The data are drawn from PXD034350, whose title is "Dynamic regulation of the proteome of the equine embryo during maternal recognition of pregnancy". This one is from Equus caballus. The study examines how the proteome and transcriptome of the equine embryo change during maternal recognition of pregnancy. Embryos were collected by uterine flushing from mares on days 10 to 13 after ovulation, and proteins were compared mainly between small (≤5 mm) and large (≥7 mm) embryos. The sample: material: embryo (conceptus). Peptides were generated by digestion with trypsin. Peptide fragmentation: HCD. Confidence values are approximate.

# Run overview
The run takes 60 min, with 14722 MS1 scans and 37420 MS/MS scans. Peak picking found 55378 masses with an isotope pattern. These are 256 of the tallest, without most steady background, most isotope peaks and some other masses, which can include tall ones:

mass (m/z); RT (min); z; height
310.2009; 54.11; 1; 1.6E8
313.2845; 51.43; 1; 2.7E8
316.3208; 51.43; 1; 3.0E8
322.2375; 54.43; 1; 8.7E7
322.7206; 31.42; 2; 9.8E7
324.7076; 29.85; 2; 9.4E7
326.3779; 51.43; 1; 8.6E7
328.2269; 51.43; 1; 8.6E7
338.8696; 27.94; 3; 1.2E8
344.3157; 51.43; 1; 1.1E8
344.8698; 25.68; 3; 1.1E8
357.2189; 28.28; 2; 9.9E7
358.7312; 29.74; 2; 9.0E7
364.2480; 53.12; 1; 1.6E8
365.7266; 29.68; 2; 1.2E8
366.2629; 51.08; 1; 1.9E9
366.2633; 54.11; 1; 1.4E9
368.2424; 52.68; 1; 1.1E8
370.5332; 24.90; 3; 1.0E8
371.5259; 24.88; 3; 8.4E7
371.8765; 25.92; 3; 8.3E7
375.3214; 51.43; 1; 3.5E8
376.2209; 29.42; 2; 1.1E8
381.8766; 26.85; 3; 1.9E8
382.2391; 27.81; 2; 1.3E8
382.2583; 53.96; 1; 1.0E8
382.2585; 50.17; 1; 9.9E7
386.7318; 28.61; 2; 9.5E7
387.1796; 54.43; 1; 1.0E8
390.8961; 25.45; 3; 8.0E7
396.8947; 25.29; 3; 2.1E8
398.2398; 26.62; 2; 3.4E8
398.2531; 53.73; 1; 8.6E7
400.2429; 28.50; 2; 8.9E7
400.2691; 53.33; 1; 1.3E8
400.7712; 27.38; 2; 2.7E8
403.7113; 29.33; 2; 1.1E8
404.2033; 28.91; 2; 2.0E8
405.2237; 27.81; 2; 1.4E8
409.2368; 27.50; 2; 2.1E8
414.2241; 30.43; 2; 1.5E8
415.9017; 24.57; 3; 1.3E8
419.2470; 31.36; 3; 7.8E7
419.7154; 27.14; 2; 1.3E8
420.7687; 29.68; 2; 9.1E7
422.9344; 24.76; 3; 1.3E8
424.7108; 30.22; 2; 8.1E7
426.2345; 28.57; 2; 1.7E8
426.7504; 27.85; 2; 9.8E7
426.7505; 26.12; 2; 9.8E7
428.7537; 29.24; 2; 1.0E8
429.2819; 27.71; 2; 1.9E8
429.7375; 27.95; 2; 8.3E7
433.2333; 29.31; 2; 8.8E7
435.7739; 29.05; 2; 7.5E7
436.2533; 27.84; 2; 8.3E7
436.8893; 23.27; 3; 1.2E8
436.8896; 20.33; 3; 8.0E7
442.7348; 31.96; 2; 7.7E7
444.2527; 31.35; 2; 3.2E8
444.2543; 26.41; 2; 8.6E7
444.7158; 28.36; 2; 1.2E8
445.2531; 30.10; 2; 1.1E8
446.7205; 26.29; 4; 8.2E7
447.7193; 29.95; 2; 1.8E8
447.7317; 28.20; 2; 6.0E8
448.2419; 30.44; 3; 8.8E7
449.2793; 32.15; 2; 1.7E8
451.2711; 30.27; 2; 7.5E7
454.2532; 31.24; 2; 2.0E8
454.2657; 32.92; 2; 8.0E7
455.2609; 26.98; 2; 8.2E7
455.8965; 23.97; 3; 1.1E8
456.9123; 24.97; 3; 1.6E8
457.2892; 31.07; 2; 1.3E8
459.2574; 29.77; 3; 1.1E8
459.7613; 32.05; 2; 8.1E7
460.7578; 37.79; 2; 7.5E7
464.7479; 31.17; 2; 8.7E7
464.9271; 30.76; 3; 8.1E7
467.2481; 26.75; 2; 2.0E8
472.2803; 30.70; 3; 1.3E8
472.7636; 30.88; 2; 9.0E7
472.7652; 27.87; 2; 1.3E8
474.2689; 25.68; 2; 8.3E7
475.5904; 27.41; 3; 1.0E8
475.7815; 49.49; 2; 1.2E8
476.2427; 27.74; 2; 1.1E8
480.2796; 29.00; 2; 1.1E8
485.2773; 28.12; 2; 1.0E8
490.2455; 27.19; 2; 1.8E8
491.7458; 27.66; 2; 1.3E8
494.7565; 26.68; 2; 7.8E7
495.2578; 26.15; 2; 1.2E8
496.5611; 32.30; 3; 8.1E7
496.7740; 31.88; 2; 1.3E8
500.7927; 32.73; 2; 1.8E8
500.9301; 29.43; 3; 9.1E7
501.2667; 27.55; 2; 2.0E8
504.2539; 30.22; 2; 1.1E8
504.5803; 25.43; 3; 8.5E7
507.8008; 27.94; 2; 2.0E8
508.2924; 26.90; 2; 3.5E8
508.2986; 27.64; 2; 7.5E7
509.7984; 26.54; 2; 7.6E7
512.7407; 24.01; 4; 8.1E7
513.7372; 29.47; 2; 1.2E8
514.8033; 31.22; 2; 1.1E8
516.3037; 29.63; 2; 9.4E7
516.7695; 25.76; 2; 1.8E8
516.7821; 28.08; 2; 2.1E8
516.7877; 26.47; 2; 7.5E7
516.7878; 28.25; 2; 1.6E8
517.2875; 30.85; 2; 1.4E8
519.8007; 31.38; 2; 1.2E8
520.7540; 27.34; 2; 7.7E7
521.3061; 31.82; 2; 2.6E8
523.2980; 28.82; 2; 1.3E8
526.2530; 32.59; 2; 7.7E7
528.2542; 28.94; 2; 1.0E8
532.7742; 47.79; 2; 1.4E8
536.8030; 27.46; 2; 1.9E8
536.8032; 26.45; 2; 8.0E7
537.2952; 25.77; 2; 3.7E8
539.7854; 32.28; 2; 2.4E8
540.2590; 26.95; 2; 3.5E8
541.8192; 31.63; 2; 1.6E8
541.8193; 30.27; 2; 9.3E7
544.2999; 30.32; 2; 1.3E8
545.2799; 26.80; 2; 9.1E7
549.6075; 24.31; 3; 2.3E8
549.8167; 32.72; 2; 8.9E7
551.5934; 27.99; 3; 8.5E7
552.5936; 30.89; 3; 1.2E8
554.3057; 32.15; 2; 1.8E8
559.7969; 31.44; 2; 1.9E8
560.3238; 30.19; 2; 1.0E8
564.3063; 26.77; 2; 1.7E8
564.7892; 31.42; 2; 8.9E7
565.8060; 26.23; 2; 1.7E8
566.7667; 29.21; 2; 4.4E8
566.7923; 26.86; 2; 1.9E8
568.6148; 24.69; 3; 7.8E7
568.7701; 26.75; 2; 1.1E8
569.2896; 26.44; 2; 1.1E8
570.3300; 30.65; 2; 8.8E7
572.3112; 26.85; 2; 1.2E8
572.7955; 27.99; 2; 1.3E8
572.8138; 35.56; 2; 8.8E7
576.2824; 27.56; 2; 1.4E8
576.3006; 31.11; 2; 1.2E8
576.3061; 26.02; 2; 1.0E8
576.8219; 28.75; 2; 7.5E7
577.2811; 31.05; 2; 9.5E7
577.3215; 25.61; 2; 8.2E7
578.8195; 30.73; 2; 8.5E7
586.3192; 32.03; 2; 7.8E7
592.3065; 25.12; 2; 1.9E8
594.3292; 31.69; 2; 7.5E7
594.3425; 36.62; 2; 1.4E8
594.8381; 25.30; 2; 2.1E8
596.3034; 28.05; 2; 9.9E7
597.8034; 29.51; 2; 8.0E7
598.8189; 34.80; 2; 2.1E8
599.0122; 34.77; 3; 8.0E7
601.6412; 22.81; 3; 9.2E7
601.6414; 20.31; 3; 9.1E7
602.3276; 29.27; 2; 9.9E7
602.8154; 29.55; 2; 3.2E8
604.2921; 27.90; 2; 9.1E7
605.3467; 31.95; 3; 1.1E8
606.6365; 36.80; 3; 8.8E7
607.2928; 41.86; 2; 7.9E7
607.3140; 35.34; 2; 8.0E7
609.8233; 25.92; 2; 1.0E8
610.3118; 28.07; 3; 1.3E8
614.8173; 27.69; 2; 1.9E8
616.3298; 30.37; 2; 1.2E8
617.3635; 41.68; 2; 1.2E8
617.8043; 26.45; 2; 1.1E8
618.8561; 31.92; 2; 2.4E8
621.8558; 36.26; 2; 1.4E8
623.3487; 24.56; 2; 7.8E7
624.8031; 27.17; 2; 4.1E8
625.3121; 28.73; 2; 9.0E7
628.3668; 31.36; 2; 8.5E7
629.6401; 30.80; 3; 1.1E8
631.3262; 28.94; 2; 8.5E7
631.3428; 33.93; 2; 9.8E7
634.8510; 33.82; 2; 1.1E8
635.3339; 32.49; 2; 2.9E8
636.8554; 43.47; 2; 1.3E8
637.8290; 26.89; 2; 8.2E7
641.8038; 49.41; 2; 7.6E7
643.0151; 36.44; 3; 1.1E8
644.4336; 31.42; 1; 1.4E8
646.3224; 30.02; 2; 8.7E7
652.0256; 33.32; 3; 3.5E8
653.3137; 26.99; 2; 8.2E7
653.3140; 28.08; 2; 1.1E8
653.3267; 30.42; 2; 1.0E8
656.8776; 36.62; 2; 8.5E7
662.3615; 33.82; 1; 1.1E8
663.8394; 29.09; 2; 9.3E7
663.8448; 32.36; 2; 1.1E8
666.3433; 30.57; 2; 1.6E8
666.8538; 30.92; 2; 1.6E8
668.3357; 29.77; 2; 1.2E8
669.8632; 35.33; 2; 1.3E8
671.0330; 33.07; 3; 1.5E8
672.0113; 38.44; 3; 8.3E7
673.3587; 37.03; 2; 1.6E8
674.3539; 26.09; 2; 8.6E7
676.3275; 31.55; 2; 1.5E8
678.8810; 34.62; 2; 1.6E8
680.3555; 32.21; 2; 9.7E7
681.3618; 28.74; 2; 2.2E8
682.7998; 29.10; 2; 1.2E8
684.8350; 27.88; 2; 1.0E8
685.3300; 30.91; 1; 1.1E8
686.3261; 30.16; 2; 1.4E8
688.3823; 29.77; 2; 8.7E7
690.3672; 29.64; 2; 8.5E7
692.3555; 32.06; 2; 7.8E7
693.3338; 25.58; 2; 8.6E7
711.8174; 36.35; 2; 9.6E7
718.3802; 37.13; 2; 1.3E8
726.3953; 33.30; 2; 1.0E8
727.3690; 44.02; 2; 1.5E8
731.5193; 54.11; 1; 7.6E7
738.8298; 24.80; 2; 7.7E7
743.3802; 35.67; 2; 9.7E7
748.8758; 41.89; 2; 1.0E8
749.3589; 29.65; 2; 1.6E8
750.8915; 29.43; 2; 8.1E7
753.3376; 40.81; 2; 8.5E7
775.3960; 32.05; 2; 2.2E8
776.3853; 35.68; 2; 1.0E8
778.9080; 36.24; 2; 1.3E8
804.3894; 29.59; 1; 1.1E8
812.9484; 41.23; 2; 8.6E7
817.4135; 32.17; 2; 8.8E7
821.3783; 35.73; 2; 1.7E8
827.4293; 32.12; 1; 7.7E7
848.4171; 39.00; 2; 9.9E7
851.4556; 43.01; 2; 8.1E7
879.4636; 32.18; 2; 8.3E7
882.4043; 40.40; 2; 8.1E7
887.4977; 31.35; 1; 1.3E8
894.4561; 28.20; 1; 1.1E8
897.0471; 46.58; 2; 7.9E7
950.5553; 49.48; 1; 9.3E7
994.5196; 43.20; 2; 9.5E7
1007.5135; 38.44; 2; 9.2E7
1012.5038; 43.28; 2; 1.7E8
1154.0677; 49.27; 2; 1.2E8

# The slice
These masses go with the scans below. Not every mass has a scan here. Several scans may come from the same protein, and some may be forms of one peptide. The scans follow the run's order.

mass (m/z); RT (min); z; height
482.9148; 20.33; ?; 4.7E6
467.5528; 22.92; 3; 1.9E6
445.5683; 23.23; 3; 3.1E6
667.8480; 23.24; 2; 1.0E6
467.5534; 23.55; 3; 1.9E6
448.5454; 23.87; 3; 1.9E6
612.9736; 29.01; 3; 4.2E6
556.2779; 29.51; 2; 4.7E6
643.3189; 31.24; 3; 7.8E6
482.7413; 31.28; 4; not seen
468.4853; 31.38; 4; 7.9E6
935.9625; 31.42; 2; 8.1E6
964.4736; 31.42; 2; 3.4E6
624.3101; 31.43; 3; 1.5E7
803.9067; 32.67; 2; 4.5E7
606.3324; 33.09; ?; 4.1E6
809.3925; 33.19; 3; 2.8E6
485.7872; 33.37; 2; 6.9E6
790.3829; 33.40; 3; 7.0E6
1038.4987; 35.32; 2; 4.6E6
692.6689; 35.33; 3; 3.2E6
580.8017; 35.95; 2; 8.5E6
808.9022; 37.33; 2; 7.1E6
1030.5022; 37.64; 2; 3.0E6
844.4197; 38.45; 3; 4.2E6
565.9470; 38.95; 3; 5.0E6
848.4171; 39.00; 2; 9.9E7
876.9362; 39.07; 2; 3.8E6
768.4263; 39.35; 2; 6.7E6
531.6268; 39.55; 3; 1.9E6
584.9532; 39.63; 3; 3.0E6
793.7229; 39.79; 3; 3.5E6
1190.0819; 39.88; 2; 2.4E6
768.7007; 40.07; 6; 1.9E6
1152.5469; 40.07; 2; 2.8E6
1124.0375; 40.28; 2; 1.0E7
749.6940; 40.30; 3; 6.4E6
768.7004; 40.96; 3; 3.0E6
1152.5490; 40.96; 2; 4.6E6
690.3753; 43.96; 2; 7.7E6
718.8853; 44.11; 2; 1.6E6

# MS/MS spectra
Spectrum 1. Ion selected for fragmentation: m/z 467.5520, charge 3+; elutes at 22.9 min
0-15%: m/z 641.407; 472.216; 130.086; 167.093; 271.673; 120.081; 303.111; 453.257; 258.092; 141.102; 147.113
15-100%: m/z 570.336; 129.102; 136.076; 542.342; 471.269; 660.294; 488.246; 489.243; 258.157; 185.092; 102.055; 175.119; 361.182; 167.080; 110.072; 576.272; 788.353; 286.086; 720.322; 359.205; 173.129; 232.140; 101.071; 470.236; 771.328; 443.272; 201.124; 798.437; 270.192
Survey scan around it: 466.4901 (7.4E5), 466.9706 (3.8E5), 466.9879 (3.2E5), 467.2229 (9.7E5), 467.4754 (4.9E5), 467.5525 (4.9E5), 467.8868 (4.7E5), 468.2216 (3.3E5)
Ions assigned:
imm. Q: 101.071
imm. E: 102.055
imm. Y: 136.076
y1: 175.119
y2: 361.182
y3-17: 472.216
y3: 489.243
y4: 576.272
y6: 720.322
Suggested sequence: YKYPEGSSQE(cam)R [0.75]

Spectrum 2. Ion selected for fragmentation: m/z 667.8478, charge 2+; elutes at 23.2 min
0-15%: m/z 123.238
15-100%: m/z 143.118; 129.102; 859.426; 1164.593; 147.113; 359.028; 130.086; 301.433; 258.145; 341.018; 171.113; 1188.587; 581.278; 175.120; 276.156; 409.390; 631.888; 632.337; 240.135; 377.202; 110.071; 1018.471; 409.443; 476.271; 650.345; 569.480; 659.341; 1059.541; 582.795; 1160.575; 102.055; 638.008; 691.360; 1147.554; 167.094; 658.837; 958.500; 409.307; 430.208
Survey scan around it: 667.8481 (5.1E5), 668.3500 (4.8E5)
Ions assigned:
imm. E: 102.055
y1-18: 129.102
y1-17: 130.086
a2: 143.118
y1: 147.113
b2: 171.113
y2-18: 258.145
y2: 276.156
y3: 377.202
y4: 476.271
y11(2+): 582.795
y12(2+): 632.337
precursor-18(2+): 658.837
precursor-17(2+): 659.341
b9: 859.426
b10: 958.500
b11: 1059.541
y11-17: 1147.554
y11: 1164.593
b12: 1188.587
Suggested sequence: AVGSSSRVDVTEK [0.99]

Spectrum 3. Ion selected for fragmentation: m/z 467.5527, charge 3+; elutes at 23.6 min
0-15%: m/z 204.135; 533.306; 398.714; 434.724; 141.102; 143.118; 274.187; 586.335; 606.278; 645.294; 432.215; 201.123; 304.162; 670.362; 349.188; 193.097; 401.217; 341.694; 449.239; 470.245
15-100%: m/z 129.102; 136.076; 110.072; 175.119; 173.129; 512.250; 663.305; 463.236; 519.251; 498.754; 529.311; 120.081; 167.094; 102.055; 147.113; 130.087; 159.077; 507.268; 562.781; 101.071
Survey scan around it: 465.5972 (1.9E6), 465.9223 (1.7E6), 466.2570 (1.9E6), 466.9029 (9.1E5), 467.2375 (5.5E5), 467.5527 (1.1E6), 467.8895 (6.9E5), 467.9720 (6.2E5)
Ions assigned:
imm. Q: 101.071
imm. E: 102.055
imm. Y: 136.076
y1: 175.119
a1: 193.097
y2: 304.162
b2: 349.188
y3: 432.215
b3: 512.250
y4: 519.251
y5: 606.278
y6-18: 645.294
y6: 663.305
Suggested sequence: (cam)-YKYPEGSSQER [0.70]; or YK(cam)YPEGSSQER [0.05]
The peaks do not settle the modification site.

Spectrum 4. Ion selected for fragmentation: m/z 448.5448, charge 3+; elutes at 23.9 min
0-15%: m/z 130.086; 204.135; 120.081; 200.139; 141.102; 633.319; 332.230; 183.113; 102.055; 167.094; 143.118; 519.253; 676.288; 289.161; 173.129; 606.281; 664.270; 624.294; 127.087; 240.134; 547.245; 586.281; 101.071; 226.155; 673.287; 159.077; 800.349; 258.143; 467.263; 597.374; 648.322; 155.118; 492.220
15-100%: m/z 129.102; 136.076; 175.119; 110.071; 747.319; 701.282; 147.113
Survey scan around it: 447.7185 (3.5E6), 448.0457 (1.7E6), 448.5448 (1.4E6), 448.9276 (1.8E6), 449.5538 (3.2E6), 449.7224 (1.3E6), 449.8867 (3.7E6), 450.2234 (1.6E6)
Ions assigned:
imm. Q: 101.071
imm. E: 102.055
imm. Y: 136.076
y1: 175.119
y4: 519.253
y5: 606.281
Suggested sequence: YKYPEGSSQER [0.90]

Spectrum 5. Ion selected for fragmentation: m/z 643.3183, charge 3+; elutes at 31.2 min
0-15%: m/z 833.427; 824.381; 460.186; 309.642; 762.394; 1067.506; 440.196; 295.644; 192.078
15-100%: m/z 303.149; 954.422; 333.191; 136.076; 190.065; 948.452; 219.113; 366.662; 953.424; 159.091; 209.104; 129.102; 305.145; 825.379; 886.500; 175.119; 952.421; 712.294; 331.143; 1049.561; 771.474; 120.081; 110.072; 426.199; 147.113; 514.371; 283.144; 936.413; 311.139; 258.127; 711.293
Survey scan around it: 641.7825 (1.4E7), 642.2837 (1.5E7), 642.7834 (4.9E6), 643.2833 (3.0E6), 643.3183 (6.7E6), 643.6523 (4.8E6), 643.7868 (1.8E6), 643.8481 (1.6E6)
Ions assigned:
imm. H: 110.072
imm. F: 120.081
imm. Y: 136.076
y1: 175.119
b2: 209.104
b5(2+): 309.642
b6(2+): 366.662
b7(2+): 440.196
y4: 514.371
y6: 771.474
y7: 886.500
y8: 1049.561
Suggested sequence: AHNTH(cam)NFYDQELILR [0.70]

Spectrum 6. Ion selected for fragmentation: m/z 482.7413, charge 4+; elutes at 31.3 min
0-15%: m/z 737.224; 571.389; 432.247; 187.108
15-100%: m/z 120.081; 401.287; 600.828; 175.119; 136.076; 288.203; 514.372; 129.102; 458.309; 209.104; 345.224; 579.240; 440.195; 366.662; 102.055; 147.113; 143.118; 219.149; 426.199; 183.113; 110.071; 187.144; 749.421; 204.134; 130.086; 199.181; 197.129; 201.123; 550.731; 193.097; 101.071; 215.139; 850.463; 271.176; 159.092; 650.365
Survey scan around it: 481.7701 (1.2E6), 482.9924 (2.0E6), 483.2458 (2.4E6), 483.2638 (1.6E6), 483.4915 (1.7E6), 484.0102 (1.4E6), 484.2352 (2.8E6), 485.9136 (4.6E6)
Ions assigned:
imm. Q: 101.071
imm. E: 102.055
imm. H: 110.071
imm. F: 120.081
imm. Y: 136.076
y1: 175.119
b2: 209.104
y2-17: 271.176
y2: 288.203
b6(2+): 366.662
y3: 401.287
b7(2+): 440.195
y4: 514.372
b9(2+): 579.240
Suggested sequence: AHNTH(cam)NFYDQELILR [0.55]; or (cam)-AHNTHNFYDQELILR [0.05]
The peaks do not settle the modification site.

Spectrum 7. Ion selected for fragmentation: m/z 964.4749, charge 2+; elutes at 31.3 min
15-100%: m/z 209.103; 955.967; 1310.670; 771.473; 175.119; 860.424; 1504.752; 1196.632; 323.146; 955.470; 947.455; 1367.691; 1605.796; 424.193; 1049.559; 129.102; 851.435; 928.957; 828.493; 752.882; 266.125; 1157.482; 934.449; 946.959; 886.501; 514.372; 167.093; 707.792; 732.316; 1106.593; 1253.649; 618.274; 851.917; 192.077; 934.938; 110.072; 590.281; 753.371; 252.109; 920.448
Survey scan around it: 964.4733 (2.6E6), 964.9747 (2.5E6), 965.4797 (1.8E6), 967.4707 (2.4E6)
Ions assigned:
imm. H: 110.072
y1: 175.119
b2: 209.103
HN internal: 252.109
b3: 323.146
b4: 424.193
y4: 514.372
a5: 590.281
b5: 618.274
b11(2+): 707.792
b6: 732.316
y11(2+): 752.882
y6: 771.473
y13-17(2+): 851.917
y13(2+): 860.424
y7: 886.501
y14-17(2+): 920.448
y14(2+): 928.957
precursor-18(2+): 955.470
precursor-17(2+): 955.967
y8: 1049.559
b9: 1157.482
y9: 1196.632
y10: 1310.670
y11: 1504.752
y12: 1605.796
Suggested sequence: AHNTH(cam)NFYDQELILR [0.75]

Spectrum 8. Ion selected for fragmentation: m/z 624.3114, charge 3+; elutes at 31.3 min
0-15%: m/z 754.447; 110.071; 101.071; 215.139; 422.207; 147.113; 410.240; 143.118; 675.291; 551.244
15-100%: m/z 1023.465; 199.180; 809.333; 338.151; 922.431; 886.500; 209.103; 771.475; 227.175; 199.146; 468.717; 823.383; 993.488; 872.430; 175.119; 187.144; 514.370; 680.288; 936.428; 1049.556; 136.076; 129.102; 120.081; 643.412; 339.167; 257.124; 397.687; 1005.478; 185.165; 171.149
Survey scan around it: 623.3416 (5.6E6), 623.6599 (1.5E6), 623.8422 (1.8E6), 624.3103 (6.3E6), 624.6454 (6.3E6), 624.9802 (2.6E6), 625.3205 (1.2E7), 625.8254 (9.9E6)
Ions assigned:
imm. Q: 101.071
imm. H: 110.071
imm. F: 120.081
imm. Y: 136.076
y1: 175.119
b2: 209.103
b6(2+): 338.151
y4: 514.370
y5: 643.412
b6: 675.291
y6-17: 754.447
y6: 771.475
y7: 886.500
y8: 1049.556
Suggested sequence: AHNTHNFYDQELILR [0.99]

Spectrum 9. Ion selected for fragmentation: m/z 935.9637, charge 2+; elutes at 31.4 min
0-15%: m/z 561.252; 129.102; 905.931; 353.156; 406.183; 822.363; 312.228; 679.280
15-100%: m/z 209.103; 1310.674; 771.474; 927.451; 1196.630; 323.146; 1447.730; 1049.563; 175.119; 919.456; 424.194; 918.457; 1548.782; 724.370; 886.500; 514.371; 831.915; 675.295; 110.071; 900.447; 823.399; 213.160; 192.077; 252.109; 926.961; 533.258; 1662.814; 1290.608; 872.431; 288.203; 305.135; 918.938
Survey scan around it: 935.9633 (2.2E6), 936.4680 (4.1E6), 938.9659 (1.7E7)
The same neutral mass as scan 8, at another charge and at about the same time. The peaks in common include scan 8's b2, b6, y1, y4, y6, y7 and y8.
Ions assigned:
imm. H: 110.071
y1: 175.119
b2: 209.103
HN internal: 252.109
y2: 288.203
b3-18: 305.135
b3: 323.146
HNT internal: 353.156
b4-18: 406.183
b4: 424.194
y4: 514.371
a5: 533.258
b5: 561.252
b6: 675.295
b11(2+): 679.280
y11(2+): 724.370
y6: 771.474
b7: 822.363
y13-17(2+): 823.399
y13(2+): 831.915
y7: 886.500
y14(2+): 900.447
precursor-18(2+): 926.961
precursor-17(2+): 927.451
y8: 1049.563
y9: 1196.630
y10: 1310.674
y11: 1447.730
y12: 1548.782
y13: 1662.814
Suggested sequence: AHNTHNFYDQELILR [0.99]

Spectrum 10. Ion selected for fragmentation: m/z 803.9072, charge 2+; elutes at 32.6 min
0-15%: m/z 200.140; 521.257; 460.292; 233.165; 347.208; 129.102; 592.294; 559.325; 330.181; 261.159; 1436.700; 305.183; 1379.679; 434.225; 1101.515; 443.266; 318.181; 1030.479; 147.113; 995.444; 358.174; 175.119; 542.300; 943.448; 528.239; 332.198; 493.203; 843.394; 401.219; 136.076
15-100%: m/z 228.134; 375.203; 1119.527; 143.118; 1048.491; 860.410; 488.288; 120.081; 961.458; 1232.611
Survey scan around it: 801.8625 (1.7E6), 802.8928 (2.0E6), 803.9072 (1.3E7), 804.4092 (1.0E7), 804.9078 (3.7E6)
Ions assigned:
imm. F: 120.081
y1-18: 129.102
a1: 143.118
y1: 147.113
a2: 200.140
b2: 228.134
FI-28 internal: 233.165
FI internal: 261.159
y3: 305.183
GFI internal: 318.181
FIA internal: 332.198
a3: 347.208
b3: 375.203
y4: 434.225
a4: 460.292
b4: 488.288
y5: 521.257
b5: 559.325
y6: 592.294
y9: 860.410
y10-18: 943.448
y10: 961.458
y11-18: 1030.479
y11: 1048.491
y12-18: 1101.515
y12: 1119.527
y13: 1232.611
y14: 1379.679
y15: 1436.700
Suggested sequence: (cam)-LGFIASTGPNASESAK [0.85]

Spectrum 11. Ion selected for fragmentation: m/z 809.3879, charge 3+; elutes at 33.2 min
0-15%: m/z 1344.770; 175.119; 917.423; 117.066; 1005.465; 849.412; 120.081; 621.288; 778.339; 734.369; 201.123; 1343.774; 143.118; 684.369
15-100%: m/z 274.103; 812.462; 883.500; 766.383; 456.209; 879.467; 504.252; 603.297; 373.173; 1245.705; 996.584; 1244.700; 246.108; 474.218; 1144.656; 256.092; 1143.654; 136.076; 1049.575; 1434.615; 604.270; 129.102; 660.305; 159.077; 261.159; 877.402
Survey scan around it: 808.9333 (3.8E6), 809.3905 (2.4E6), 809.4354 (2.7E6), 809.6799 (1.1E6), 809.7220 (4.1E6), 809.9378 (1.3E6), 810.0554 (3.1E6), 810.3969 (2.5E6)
Ions assigned:
imm. Y: 136.076
y1: 175.119
y5: 504.252
y7: 766.383
b6: 778.339
a7: 849.412
b7: 877.402
y8: 879.467
b8: 1005.465
y10: 1049.575
b12: 1434.615
Suggested sequence: AEREEYVQED(cam)AGIIYVGSANR [0.20]; or AEREEYVQE(cam)DAGIIYVGSANR [0.20]
The peaks do not settle the modification site.

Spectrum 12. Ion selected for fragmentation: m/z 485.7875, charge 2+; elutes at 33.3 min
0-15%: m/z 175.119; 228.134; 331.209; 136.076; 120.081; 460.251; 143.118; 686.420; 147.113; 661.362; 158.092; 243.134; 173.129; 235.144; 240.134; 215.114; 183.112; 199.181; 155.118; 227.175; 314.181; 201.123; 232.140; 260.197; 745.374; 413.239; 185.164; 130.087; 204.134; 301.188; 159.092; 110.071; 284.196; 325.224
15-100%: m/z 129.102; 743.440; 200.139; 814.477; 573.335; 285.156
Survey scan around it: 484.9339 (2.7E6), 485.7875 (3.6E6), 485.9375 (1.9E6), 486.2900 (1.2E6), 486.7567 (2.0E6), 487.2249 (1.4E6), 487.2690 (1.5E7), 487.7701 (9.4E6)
Ions assigned:
a1: 129.102
y1-17: 158.092
y1: 175.119
IL-28 internal: 199.181
a2: 200.139
y2-17: 215.114
IL internal: 227.175
b2: 228.134
y2: 232.140
LE internal: 243.134
GIL internal: 284.196
b3: 285.156
y3-17: 314.181
y3: 331.209
GILE internal: 413.239
y4: 460.251
y5: 573.335
y6: 686.420
y7: 743.440
y8: 814.477
Suggested sequence: (cam)-VAGILEVGR [0.85]

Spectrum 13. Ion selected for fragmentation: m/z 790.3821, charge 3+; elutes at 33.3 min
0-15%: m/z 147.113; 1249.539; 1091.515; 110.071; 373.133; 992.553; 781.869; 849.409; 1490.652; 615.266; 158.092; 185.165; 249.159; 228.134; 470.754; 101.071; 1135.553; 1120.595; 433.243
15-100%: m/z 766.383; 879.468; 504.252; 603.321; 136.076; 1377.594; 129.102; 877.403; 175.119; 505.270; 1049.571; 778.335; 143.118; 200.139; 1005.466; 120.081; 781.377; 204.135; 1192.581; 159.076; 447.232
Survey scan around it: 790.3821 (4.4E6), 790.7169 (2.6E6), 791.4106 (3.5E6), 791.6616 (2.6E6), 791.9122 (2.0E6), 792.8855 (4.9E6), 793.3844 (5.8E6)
Ions assigned:
imm. Q: 101.071
imm. Y: 136.076
y1-17: 158.092
SA internal: 159.076
y1: 175.119
VQ-28 internal: 200.139
VQ internal: 228.134
QED internal: 373.133
IYVG internal: 433.243
y4: 447.232
y5: 504.252
y6: 603.321
b5: 615.266
y7: 766.383
b6: 778.335
a7: 849.409
b7: 877.403
y8: 879.468
y9: 992.553
b8: 1005.466
y10: 1049.571
b10: 1249.539
b12: 1377.594
Suggested sequence: AEREEYVQEDAGIIYVGSANR [0.99]

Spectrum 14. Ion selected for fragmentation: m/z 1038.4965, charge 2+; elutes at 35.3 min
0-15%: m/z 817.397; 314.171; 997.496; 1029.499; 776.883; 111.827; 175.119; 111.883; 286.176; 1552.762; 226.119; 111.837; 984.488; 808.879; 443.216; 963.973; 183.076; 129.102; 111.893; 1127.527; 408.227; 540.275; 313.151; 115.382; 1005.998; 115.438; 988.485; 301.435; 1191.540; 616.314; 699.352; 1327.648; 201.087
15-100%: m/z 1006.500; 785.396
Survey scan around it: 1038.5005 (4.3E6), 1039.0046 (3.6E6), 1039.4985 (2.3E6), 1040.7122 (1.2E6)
Ions assigned:
y1: 175.119
b2-18: 183.076
b2: 201.087
a3: 286.176
b3: 314.171
b4: 443.216
y5-17: 616.314
y13-64(2+): 785.396
y13-17(2+): 808.879
y13(2+): 817.397
precursor-64(2+): 1006.500
precursor-18(2+): 1029.499
y9-17: 1191.540
Suggested sequence: (ac)-SALEPQSINWQM(ox)TSNRR [0.85]

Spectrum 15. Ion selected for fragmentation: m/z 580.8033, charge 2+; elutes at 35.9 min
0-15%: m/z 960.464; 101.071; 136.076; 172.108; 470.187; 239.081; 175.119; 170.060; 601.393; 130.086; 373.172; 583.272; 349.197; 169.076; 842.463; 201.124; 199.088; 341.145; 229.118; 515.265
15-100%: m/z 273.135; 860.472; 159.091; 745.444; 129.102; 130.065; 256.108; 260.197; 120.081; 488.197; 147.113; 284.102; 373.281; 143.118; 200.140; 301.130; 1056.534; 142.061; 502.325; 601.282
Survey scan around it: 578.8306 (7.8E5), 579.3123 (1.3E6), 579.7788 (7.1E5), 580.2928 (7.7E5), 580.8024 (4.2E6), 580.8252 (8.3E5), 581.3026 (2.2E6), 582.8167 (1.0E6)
Ions assigned:
y1-18: 129.102
y1-17: 130.086
y1: 147.113
imm. W: 159.091
VE-28 internal: 201.124
VE internal: 229.118
y2: 260.197
a2: 273.135
b2-17: 284.102
b2: 301.130
GSVE internal: 373.172
y3: 373.281
y4: 502.325
y9-17(2+): 515.265
y5: 601.393
y7: 745.444
y8-18: 842.463
y8: 860.472
Suggested sequence: NWN(deam)GSVEILK [0.99]

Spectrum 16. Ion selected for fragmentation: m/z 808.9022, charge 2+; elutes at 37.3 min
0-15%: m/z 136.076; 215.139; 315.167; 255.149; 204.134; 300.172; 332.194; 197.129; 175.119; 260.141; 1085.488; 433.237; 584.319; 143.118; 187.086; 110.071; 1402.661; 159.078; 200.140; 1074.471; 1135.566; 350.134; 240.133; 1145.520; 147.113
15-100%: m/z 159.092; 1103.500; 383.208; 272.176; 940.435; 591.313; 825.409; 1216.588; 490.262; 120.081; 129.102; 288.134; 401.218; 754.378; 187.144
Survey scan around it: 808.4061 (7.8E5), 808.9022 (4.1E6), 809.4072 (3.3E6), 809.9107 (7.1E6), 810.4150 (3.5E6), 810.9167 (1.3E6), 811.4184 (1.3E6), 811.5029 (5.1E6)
Ions assigned: none
Suggested sequence: none found

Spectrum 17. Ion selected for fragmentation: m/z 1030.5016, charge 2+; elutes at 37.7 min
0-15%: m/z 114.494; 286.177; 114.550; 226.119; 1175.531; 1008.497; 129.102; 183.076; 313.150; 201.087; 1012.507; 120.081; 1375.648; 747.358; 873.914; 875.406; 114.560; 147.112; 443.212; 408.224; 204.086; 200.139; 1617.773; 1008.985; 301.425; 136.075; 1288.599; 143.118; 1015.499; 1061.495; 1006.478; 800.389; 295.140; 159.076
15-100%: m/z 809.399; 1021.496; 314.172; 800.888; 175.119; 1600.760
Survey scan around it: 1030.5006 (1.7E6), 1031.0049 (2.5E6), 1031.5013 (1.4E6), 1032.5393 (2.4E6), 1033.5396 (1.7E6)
Against scan 14, the neutral mass is about 15.99 Da lighter. Shared peaks include that scan's b2, b3, b4 and y1. Shifted by that mass, divided by the ion's charge: scan 14's y13(2+) to 809.399.
Ions assigned:
y1: 175.119
b2-18: 183.076
b2: 201.087
PQ internal: 226.119
a3: 286.177
PQS-18 internal: 295.140
PQS internal: 313.150
b3: 314.172
b4: 443.212
y6-17: 747.358
y13-18(2+): 800.389
y13-17(2+): 800.888
y13(2+): 809.399
y14(2+): 873.914
y7-17: 875.406
precursor-18(2+): 1021.496
y8-17: 1061.495
y9-17: 1175.531
y10-17: 1288.599
y11-17: 1375.648
y13-17: 1600.760
y13: 1617.773
Suggested sequence: (ac)-SALEPQSINWQMTSNRR [0.90]

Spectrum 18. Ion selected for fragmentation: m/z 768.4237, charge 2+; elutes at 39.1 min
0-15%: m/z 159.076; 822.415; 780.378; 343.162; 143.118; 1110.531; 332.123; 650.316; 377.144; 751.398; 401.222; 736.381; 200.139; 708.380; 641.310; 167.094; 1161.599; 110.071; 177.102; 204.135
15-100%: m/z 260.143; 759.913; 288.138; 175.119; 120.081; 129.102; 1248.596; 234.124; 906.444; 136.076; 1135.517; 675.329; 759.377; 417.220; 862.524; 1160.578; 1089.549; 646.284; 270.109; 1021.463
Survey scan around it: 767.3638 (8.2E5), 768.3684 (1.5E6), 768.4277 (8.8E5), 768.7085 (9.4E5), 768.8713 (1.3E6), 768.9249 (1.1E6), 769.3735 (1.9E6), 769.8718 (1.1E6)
Ions assigned:
imm. F: 120.081
y1: 175.119
precursor-17(2+): 759.913
y7: 862.524
Suggested sequence: RGQAFNFLLSLNR [0.60]

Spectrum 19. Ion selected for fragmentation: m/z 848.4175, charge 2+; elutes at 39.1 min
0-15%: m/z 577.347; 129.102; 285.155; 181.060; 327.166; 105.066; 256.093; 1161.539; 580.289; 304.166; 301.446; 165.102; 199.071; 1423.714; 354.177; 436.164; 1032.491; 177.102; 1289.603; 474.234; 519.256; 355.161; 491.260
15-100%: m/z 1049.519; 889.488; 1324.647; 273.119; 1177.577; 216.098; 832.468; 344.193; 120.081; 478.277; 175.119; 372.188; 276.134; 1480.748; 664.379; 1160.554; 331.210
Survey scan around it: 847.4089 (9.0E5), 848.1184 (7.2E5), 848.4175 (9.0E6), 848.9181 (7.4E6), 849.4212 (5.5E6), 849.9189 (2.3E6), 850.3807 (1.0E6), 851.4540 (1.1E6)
Ions assigned:
imm. F: 120.081
y1: 175.119
b2-17: 199.071
b2: 216.098
b3-17: 256.093
b3: 273.119
FQ internal: 276.134
QGV internal: 285.155
GVF internal: 304.166
y3: 331.210
a4: 344.193
b4-18: 354.177
b4-17: 355.161
b4: 372.188
FQC(cam) internal: 436.164
y4: 478.277
a5: 491.260
b5: 519.256
y5: 577.347
y11-18(2+): 580.289
y6: 664.379
y8: 832.468
y9: 889.488
y10-17: 1032.491
y10: 1049.519
y11-17: 1160.554
y11: 1177.577
y12: 1324.647
y13: 1423.714
y14: 1480.748
Suggested sequence: SQGVFQC(cam)GPASVFGVR [0.99]

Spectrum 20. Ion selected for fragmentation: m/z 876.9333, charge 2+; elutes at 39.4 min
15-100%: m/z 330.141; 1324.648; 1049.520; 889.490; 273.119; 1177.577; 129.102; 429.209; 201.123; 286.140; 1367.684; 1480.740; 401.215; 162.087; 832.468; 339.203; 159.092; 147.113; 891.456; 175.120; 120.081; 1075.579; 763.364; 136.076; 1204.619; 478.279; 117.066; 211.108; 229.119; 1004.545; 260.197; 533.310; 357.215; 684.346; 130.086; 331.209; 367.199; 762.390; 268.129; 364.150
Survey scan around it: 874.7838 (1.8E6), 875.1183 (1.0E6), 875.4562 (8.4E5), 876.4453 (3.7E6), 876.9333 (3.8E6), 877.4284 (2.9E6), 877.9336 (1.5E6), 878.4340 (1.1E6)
Ions assigned:
a1: 117.066
imm. F: 120.081
y1: 175.120
b2: 273.119
b3: 330.141
y3: 331.209
a4: 401.215
b4: 429.209
y4: 478.279
y8: 832.468
y9: 889.490
y10: 1049.520
y11: 1177.577
y12: 1324.648
y14: 1480.740
Suggested sequence: (cam)-SQGVFQC(cam)GPASVFGVR [0.35]

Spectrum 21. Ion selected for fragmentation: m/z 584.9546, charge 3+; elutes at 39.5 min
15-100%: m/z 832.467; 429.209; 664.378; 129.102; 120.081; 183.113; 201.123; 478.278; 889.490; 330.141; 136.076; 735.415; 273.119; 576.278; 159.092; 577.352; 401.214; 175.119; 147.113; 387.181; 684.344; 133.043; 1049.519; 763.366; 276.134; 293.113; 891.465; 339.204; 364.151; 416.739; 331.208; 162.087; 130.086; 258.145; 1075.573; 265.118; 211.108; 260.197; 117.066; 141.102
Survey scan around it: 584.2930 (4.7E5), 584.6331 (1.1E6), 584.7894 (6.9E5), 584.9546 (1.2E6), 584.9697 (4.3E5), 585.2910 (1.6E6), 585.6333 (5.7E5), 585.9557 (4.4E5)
Against scan 19, this peptide measures about 57.02 Da heavier. Shared peaks include that scan's y1, y3, y4, y5, y6, y8, y9 and y10. Moved by the same mass: that scan's b2 to 273.119, b3 to 330.141, b4 to 429.209, b5 to 576.278.
Ions assigned:
a1: 117.066
imm. F: 120.081
imm. C(cam): 133.043
y1: 175.119
ASV internal: 258.145
b2: 273.119
FQ internal: 276.134
b3: 330.141
y3: 331.208
a4: 401.214
y8(2+): 416.739
b4: 429.209
y4: 478.278
b5: 576.278
y5: 577.352
y6: 664.378
y7: 735.415
y8: 832.467
y9: 889.490
y10: 1049.519
Suggested sequence: (cam)-SQGVFQC(cam)GPASVFGVR [0.75]

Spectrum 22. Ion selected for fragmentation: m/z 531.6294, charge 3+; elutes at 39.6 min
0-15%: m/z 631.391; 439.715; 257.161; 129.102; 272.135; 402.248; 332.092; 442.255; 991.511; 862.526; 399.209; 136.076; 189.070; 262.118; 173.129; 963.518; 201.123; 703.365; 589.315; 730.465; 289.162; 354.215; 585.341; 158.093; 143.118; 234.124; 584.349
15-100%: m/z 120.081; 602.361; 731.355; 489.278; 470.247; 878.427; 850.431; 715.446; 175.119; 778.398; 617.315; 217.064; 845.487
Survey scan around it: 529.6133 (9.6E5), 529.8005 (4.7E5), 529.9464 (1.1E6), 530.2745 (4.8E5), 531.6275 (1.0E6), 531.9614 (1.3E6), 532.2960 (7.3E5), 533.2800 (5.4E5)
Ions assigned:
imm. F: 120.081
y1-17: 158.093
LS-28 internal: 173.129
y1: 175.119
LS internal: 201.123
FN-28 internal: 234.124
FN internal: 262.118
y2-17: 272.135
y2: 289.162
b3: 399.209
y3: 402.248
b7(2+): 439.715
a4: 442.255
b4: 470.247
y4: 489.278
y5-18: 584.349
y5-17: 585.341
y5: 602.361
b5: 617.315
a6: 703.365
y6: 715.446
b6: 731.355
y7-17: 845.487
a7: 850.431
b7: 878.427
a8: 963.518
b8: 991.511
Suggested sequence: (cam)-RGQAFNFLLSLNR [0.70]

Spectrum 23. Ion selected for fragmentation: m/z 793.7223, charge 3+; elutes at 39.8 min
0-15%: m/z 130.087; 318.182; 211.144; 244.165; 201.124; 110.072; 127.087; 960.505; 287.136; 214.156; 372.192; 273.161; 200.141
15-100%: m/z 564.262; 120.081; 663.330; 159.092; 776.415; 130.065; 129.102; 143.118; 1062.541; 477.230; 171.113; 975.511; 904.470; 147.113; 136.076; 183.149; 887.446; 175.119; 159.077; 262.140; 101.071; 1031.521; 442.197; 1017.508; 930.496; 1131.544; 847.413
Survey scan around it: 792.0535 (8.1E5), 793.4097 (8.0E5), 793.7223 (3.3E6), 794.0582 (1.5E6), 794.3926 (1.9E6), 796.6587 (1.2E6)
Ions assigned:
imm. Q: 101.071
imm. F: 120.081
y1-18: 129.102
y1-17: 130.087
a2: 143.118
y1: 147.113
SA internal: 159.077
imm. W: 159.092
b2: 171.113
PL-28 internal: 183.149
LS internal: 201.124
PL internal: 211.144
y2: 262.140
SAQ internal: 287.136
b3: 318.182
y4: 477.230
y5: 564.262
y6: 663.330
y7: 776.415
y8-17: 887.446
y8: 904.470
y9: 975.511
b11: 1017.508
y10: 1062.541
b13: 1131.544
Suggested sequence: AVFPLSNSGSGGGWSAQLVSSQDK [0.99]

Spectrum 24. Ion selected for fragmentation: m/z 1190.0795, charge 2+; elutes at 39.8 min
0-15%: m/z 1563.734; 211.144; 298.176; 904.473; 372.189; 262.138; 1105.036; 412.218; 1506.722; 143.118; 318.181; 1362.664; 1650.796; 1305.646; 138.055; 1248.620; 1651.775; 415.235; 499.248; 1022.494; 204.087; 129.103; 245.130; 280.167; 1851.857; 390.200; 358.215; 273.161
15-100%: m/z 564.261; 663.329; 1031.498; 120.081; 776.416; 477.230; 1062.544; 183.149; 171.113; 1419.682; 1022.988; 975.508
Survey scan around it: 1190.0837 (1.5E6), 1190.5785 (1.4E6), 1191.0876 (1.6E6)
The same neutral mass as scan 23, in a different charge state and at about the same time. The peaks in common include that scan's y2, y4, y5, y6, y7, y8, y9 and y10.
Ions assigned:
imm. F: 120.081
y1-18: 129.103
a2: 143.118
b2: 171.113
PL-28 internal: 183.149
PL internal: 211.144
FP internal: 245.130
y2: 262.138
PLS-18 internal: 280.167
PLS internal: 298.176
b3: 318.181
FPL internal: 358.215
y3-18: 372.189
y3: 390.200
PLSN internal: 412.218
b4: 415.235
y4: 477.230
PLSNS internal: 499.248
y5: 564.261
y6: 663.329
y7: 776.416
y8: 904.473
y9: 975.508
y21-18(2+): 1022.494
y21-17(2+): 1022.988
y21(2+): 1031.498
y10: 1062.544
y22(2+): 1105.036
y11: 1248.620
y12: 1305.646
y13: 1362.664
y14: 1419.682
y15: 1506.722
y16: 1563.734
y19: 1851.857
Suggested sequence: AVFPLSNSGSGGGWSAQLVSSQDK [0.99]

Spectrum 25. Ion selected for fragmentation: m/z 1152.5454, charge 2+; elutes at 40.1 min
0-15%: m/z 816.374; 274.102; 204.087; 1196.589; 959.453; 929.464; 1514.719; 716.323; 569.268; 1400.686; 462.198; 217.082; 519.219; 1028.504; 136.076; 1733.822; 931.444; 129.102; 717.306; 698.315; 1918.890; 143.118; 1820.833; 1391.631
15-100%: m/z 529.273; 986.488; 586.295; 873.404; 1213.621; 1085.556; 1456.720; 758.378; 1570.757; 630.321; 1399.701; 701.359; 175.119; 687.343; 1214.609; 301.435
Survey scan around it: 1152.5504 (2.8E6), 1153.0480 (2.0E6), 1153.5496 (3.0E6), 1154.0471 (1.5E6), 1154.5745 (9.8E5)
Ions assigned:
imm. Y: 136.076
y1: 175.119
b2: 217.082
PSYN internal: 462.198
PSYNG internal: 519.219
y4-17: 569.268
y4: 586.295
y5: 687.343
b7-18: 716.323
y6: 758.378
y7: 873.404
y16(2+): 959.453
y8: 986.488
y9: 1085.556
y10-17: 1196.589
y10: 1213.621
y11: 1399.701
y12: 1456.720
y13: 1570.757
y14: 1733.822
y15: 1820.833
Suggested sequence: TDLGPSYNGWQVLDATPQE(cam)R [0.65]; or TDLGPSYNGWQVLD(cam)ATPQER [0.05]
The peaks do not settle the modification site.

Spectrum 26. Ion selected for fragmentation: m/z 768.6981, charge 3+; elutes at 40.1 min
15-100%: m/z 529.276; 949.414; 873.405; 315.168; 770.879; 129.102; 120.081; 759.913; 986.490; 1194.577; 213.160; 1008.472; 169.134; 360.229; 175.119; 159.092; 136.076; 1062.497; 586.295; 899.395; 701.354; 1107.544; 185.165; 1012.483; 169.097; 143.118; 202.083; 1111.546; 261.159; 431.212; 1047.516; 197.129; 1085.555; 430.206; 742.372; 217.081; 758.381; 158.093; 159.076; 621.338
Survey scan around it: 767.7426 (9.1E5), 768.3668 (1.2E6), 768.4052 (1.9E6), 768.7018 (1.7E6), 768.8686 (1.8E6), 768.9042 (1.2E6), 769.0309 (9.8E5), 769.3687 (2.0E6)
Ions assigned:
imm. Y: 136.076
y1-17: 158.093
imm. W: 159.092
y1: 175.119
b2: 217.081
y4: 586.295
y6: 758.381
y7: 873.405
y8: 986.490
y9: 1085.555
Suggested sequence: TDLGPSYNGWQVLDATPQE(cam)R [0.25]; or TDLGPSYNGWQVLD(cam)ATPQER [0.15]
The peaks do not settle the modification site.

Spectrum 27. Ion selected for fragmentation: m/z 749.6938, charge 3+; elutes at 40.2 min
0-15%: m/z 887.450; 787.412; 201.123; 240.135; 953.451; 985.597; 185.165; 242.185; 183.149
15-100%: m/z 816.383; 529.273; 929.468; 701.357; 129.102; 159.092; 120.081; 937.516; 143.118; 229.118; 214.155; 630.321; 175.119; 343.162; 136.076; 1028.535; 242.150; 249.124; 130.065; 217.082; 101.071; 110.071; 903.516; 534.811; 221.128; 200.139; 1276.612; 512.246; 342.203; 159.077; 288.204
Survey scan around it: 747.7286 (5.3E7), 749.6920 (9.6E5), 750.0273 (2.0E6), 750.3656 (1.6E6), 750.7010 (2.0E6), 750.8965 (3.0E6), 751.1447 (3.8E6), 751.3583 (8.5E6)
Ions assigned:
imm. Q: 101.071
imm. Y: 136.076
imm. W: 159.092
y1: 175.119
DL-28 internal: 201.123
b2: 217.082
DL internal: 229.118
y4-17: 512.246
y4: 529.273
y5: 630.321
y6: 701.357
y7: 816.383
y8: 929.468
y9: 1028.535
Suggested sequence: TDLGPSYNGWQVLDATPQER [0.90]

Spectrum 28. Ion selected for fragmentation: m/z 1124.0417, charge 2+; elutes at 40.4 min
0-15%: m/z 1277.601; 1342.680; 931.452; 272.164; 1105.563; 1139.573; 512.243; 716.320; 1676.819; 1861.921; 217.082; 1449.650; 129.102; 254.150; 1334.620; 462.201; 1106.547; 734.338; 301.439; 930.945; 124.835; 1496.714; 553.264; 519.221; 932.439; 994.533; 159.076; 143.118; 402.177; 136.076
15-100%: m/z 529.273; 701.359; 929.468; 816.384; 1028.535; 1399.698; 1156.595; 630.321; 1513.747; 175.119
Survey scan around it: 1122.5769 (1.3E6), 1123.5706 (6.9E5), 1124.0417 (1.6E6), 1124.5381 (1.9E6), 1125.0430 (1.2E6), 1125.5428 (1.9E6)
The same neutral mass as scan 27, at another charge and at about the same time. The peaks in common include scan 27's b2, y1, y4, y5, y6, y7, y8 and y9.
Ions assigned:
imm. Y: 136.076
y1: 175.119
b2: 217.082
PSYN internal: 462.201
y4-17: 512.243
PSYNG internal: 519.221
y4: 529.273
b6-18: 553.264
y5: 630.321
y6: 701.359
b7-18: 716.320
b7: 734.338
y7: 816.384
y8: 929.468
y16(2+): 930.945
y16(2+) iso1: 931.452
y9: 1028.535
y10-17: 1139.573
y10: 1156.595
y11: 1342.680
y12: 1399.698
y13-17: 1496.714
y13: 1513.747
y14: 1676.819
Suggested sequence: TDLGPSYNGWQVLDATPQER [0.99]

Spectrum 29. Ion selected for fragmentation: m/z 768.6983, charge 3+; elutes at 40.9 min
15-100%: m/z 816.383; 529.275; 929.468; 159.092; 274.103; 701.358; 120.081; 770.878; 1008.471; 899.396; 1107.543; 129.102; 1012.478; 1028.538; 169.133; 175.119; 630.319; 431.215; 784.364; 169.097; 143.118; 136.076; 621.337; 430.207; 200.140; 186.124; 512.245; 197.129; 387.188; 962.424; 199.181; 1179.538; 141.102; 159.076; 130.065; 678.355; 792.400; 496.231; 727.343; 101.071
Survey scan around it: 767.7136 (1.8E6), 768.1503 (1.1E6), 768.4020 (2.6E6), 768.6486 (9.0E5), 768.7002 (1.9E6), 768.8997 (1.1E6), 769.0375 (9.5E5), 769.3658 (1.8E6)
Against scan 28, this peptide measures about 57.00 Da heavier. The peaks in common include that scan's y1, y4, y5, y6, y7, y8 and y9.
Ions assigned:
imm. Q: 101.071
imm. Y: 136.076
b1: 159.076
imm. W: 159.092
y1: 175.119
b2: 274.103
b3: 387.188
y4-17: 512.245
y4: 529.275
y5: 630.319
y6: 701.358
y7: 816.383
y8: 929.468
b9: 962.424
y9: 1028.538
Suggested sequence: (cam)-TDLGPSYNGWQVLDATPQER [0.75]; or TD(cam)LGPSYNGWQVLDATPQER [0.10]
The peaks do not settle the modification site.

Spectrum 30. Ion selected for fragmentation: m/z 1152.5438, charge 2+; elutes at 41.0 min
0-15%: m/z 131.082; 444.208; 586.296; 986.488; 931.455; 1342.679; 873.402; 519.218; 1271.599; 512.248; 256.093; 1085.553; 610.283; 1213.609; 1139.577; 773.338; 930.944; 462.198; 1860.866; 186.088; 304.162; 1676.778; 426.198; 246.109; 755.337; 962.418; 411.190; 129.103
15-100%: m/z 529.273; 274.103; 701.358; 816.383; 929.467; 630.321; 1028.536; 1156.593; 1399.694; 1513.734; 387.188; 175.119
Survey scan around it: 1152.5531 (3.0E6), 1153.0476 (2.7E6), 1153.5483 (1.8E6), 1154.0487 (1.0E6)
Ions assigned:
a1: 131.082
y1: 175.119
a2: 246.109
b2-18: 256.093
b2: 274.103
y2: 304.162
b3: 387.188
b4-18: 426.198
b4: 444.208
PSYN internal: 462.198
y4-17: 512.248
PSYNG internal: 519.218
y4: 529.273
b6-18: 610.283
y5: 630.321
y6: 701.358
b7-18: 773.338
y7: 816.383
y8: 929.467
y16(2+): 930.944
b9: 962.418
y9: 1028.536
y10-17: 1139.577
y10: 1156.593
y11: 1342.679
y12: 1399.694
y13: 1513.734
Suggested sequence: (cam)-TDLGPSYNGWQVLDATPQER [0.40]; or TD(cam)LGPSYNGWQVLDATPQER [0.35]
The peaks do not settle the modification site.

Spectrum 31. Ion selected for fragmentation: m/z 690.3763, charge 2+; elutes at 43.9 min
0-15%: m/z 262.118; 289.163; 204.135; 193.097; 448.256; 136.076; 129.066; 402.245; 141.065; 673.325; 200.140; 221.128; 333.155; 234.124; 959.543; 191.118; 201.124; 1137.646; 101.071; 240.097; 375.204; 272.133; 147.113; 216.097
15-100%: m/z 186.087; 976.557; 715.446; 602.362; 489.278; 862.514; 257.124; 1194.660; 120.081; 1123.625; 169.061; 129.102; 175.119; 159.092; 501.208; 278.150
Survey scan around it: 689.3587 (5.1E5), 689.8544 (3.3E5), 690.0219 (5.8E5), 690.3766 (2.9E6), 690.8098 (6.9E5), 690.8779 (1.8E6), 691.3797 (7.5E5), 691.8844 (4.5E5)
Ions assigned:
imm. Q: 101.071
imm. F: 120.081
b2-17: 169.061
y1: 175.119
b2: 186.087
LS internal: 201.124
FN-28 internal: 234.124
b3-17: 240.097
b3: 257.124
FN internal: 262.118
y2-17: 272.133
y2: 289.163
AFN internal: 333.155
NFL internal: 375.204
y3: 402.245
y4: 489.278
b5-17: 501.208
y5: 602.362
y6: 715.446
y7: 862.514
y8: 976.557
y9: 1123.625
y10: 1194.660
Suggested sequence: GQAFNFLLSLNR [0.99]

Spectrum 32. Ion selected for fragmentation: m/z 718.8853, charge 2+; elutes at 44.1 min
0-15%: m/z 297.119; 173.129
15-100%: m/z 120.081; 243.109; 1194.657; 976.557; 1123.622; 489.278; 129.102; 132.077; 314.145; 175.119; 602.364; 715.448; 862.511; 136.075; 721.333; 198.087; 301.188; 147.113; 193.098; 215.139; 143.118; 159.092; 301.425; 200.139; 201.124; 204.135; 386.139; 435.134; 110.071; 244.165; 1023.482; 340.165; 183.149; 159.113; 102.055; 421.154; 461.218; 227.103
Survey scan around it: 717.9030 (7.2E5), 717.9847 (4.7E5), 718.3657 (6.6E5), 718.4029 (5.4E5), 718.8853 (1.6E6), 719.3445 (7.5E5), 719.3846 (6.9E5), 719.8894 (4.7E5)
Compared with scan 31, this peptide measures about 57.02 Da heavier. Shared peaks include scan 31's y1, y4, y5, y6, y7, y8, y9 and y10. Moved by the same mass: scan 31's b2 to 243.109, b3 to 314.145.
Ions assigned:
imm. F: 120.081
LS-28 internal: 173.129
y1: 175.119
LS internal: 201.124
b2: 243.109
b3-17: 297.119
b3: 314.145
b4: 461.218
y4: 489.278
y5: 602.364
y6: 715.448
y7: 862.511
y8: 976.557
y9: 1123.622
y10: 1194.657
Suggested sequence: (cam)-GQAFNFLLSLNR [0.75]

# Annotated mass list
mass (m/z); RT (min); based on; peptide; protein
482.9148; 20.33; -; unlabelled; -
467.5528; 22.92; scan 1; YKYPEGSSQE(cam)R (uncertain); TGM3, if the peptide is right
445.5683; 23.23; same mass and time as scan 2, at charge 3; AVGSSSRVDVTEK; TGM3
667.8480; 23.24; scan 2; AVGSSSRVDVTEK; TGM3
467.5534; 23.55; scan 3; (cam)-YKYPEGSSQER (uncertain); TGM3, if the peptide is right
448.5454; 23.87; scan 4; YKYPEGSSQER; TGM3
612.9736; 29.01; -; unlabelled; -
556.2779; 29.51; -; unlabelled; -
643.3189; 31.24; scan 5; AHNTH(cam)NFYDQELILR (uncertain); TGM3, if the peptide is right
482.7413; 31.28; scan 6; AHNTH(cam)NFYDQELILR (uncertain); TGM3, if the peptide is right
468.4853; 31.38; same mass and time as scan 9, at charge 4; AHNTHNFYDQELILR; TGM3
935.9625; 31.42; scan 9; AHNTHNFYDQELILR; TGM3
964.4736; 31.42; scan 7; AHNTH(cam)NFYDQELILR (uncertain); TGM3, if the peptide is right
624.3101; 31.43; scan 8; AHNTHNFYDQELILR; TGM3
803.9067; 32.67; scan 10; (cam)-LGFIASTGPNASESAK; TGM3
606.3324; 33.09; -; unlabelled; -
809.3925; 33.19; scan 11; AEREEYVQED(cam)AGIIYVGSANR (only a guess); TGM3, if the peptide is right
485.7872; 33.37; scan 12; (cam)-VAGILEVGR; TGM3
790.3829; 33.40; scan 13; AEREEYVQEDAGIIYVGSANR; TGM3
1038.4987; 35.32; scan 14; (ac)-SALEPQSINWQM(ox)TSNRR; TGM3
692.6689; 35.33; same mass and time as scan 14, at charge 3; (ac)-SALEPQSINWQM(ox)TSNRR; TGM3
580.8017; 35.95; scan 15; NWN(deam)GSVEILK; TGM3
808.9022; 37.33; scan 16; unlabelled; -
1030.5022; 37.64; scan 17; (ac)-SALEPQSINWQMTSNRR; TGM3
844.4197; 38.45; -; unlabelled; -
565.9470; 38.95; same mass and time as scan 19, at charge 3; SQGVFQC(cam)GPASVFGVR; TGM3
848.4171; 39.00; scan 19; SQGVFQC(cam)GPASVFGVR; TGM3
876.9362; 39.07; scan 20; (cam)-SQGVFQC(cam)GPASVFGVR (only a guess); TGM3, if the peptide is right
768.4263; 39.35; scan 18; RGQAFNFLLSLNR (uncertain); TGM3, if the peptide is right
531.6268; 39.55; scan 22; (cam)-RGQAFNFLLSLNR (uncertain); TGM3, if the peptide is right
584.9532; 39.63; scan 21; (cam)-SQGVFQC(cam)GPASVFGVR (uncertain); TGM3, if the peptide is right
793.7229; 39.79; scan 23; AVFPLSNSGSGGGWSAQLVSSQDK; TGM3
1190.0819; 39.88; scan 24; AVFPLSNSGSGGGWSAQLVSSQDK; TGM3
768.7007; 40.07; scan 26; TDLGPSYNGWQVLDATPQE(cam)R (only a guess); TGM3, if the peptide is right
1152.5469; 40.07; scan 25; TDLGPSYNGWQVLDATPQE(cam)R (uncertain); TGM3, if the peptide is right
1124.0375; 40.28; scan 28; TDLGPSYNGWQVLDATPQER; TGM3
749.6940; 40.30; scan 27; TDLGPSYNGWQVLDATPQER; TGM3
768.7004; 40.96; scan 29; (cam)-TDLGPSYNGWQVLDATPQER (site uncertain); TGM3
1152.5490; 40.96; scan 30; (cam)-TDLGPSYNGWQVLDATPQER (only a guess); TGM3, if the peptide is right
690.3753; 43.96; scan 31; GQAFNFLLSLNR; TGM3
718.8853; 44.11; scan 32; (cam)-GQAFNFLLSLNR (uncertain); TGM3, if the peptide is right

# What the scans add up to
- Scans 2, 4, 8, 9, 10, 12, 13, 14, 15, 17, 19, 23, 24, 27, 28, 29 and 31: 12 peptides of protein-glutamine gamma-glutamyltransferase (TGM3, F6YMM5). These scans cover residues 2-33, 35-46, 54-69, 72-95, 151-171, 250-259, 342-377, 428-451 and 490-498 of its 694 residues. Scans 1, 3, 5, 6, 7, 11, 18, 20, 21, 22, 25, 26, 30 and 32 may belong here too.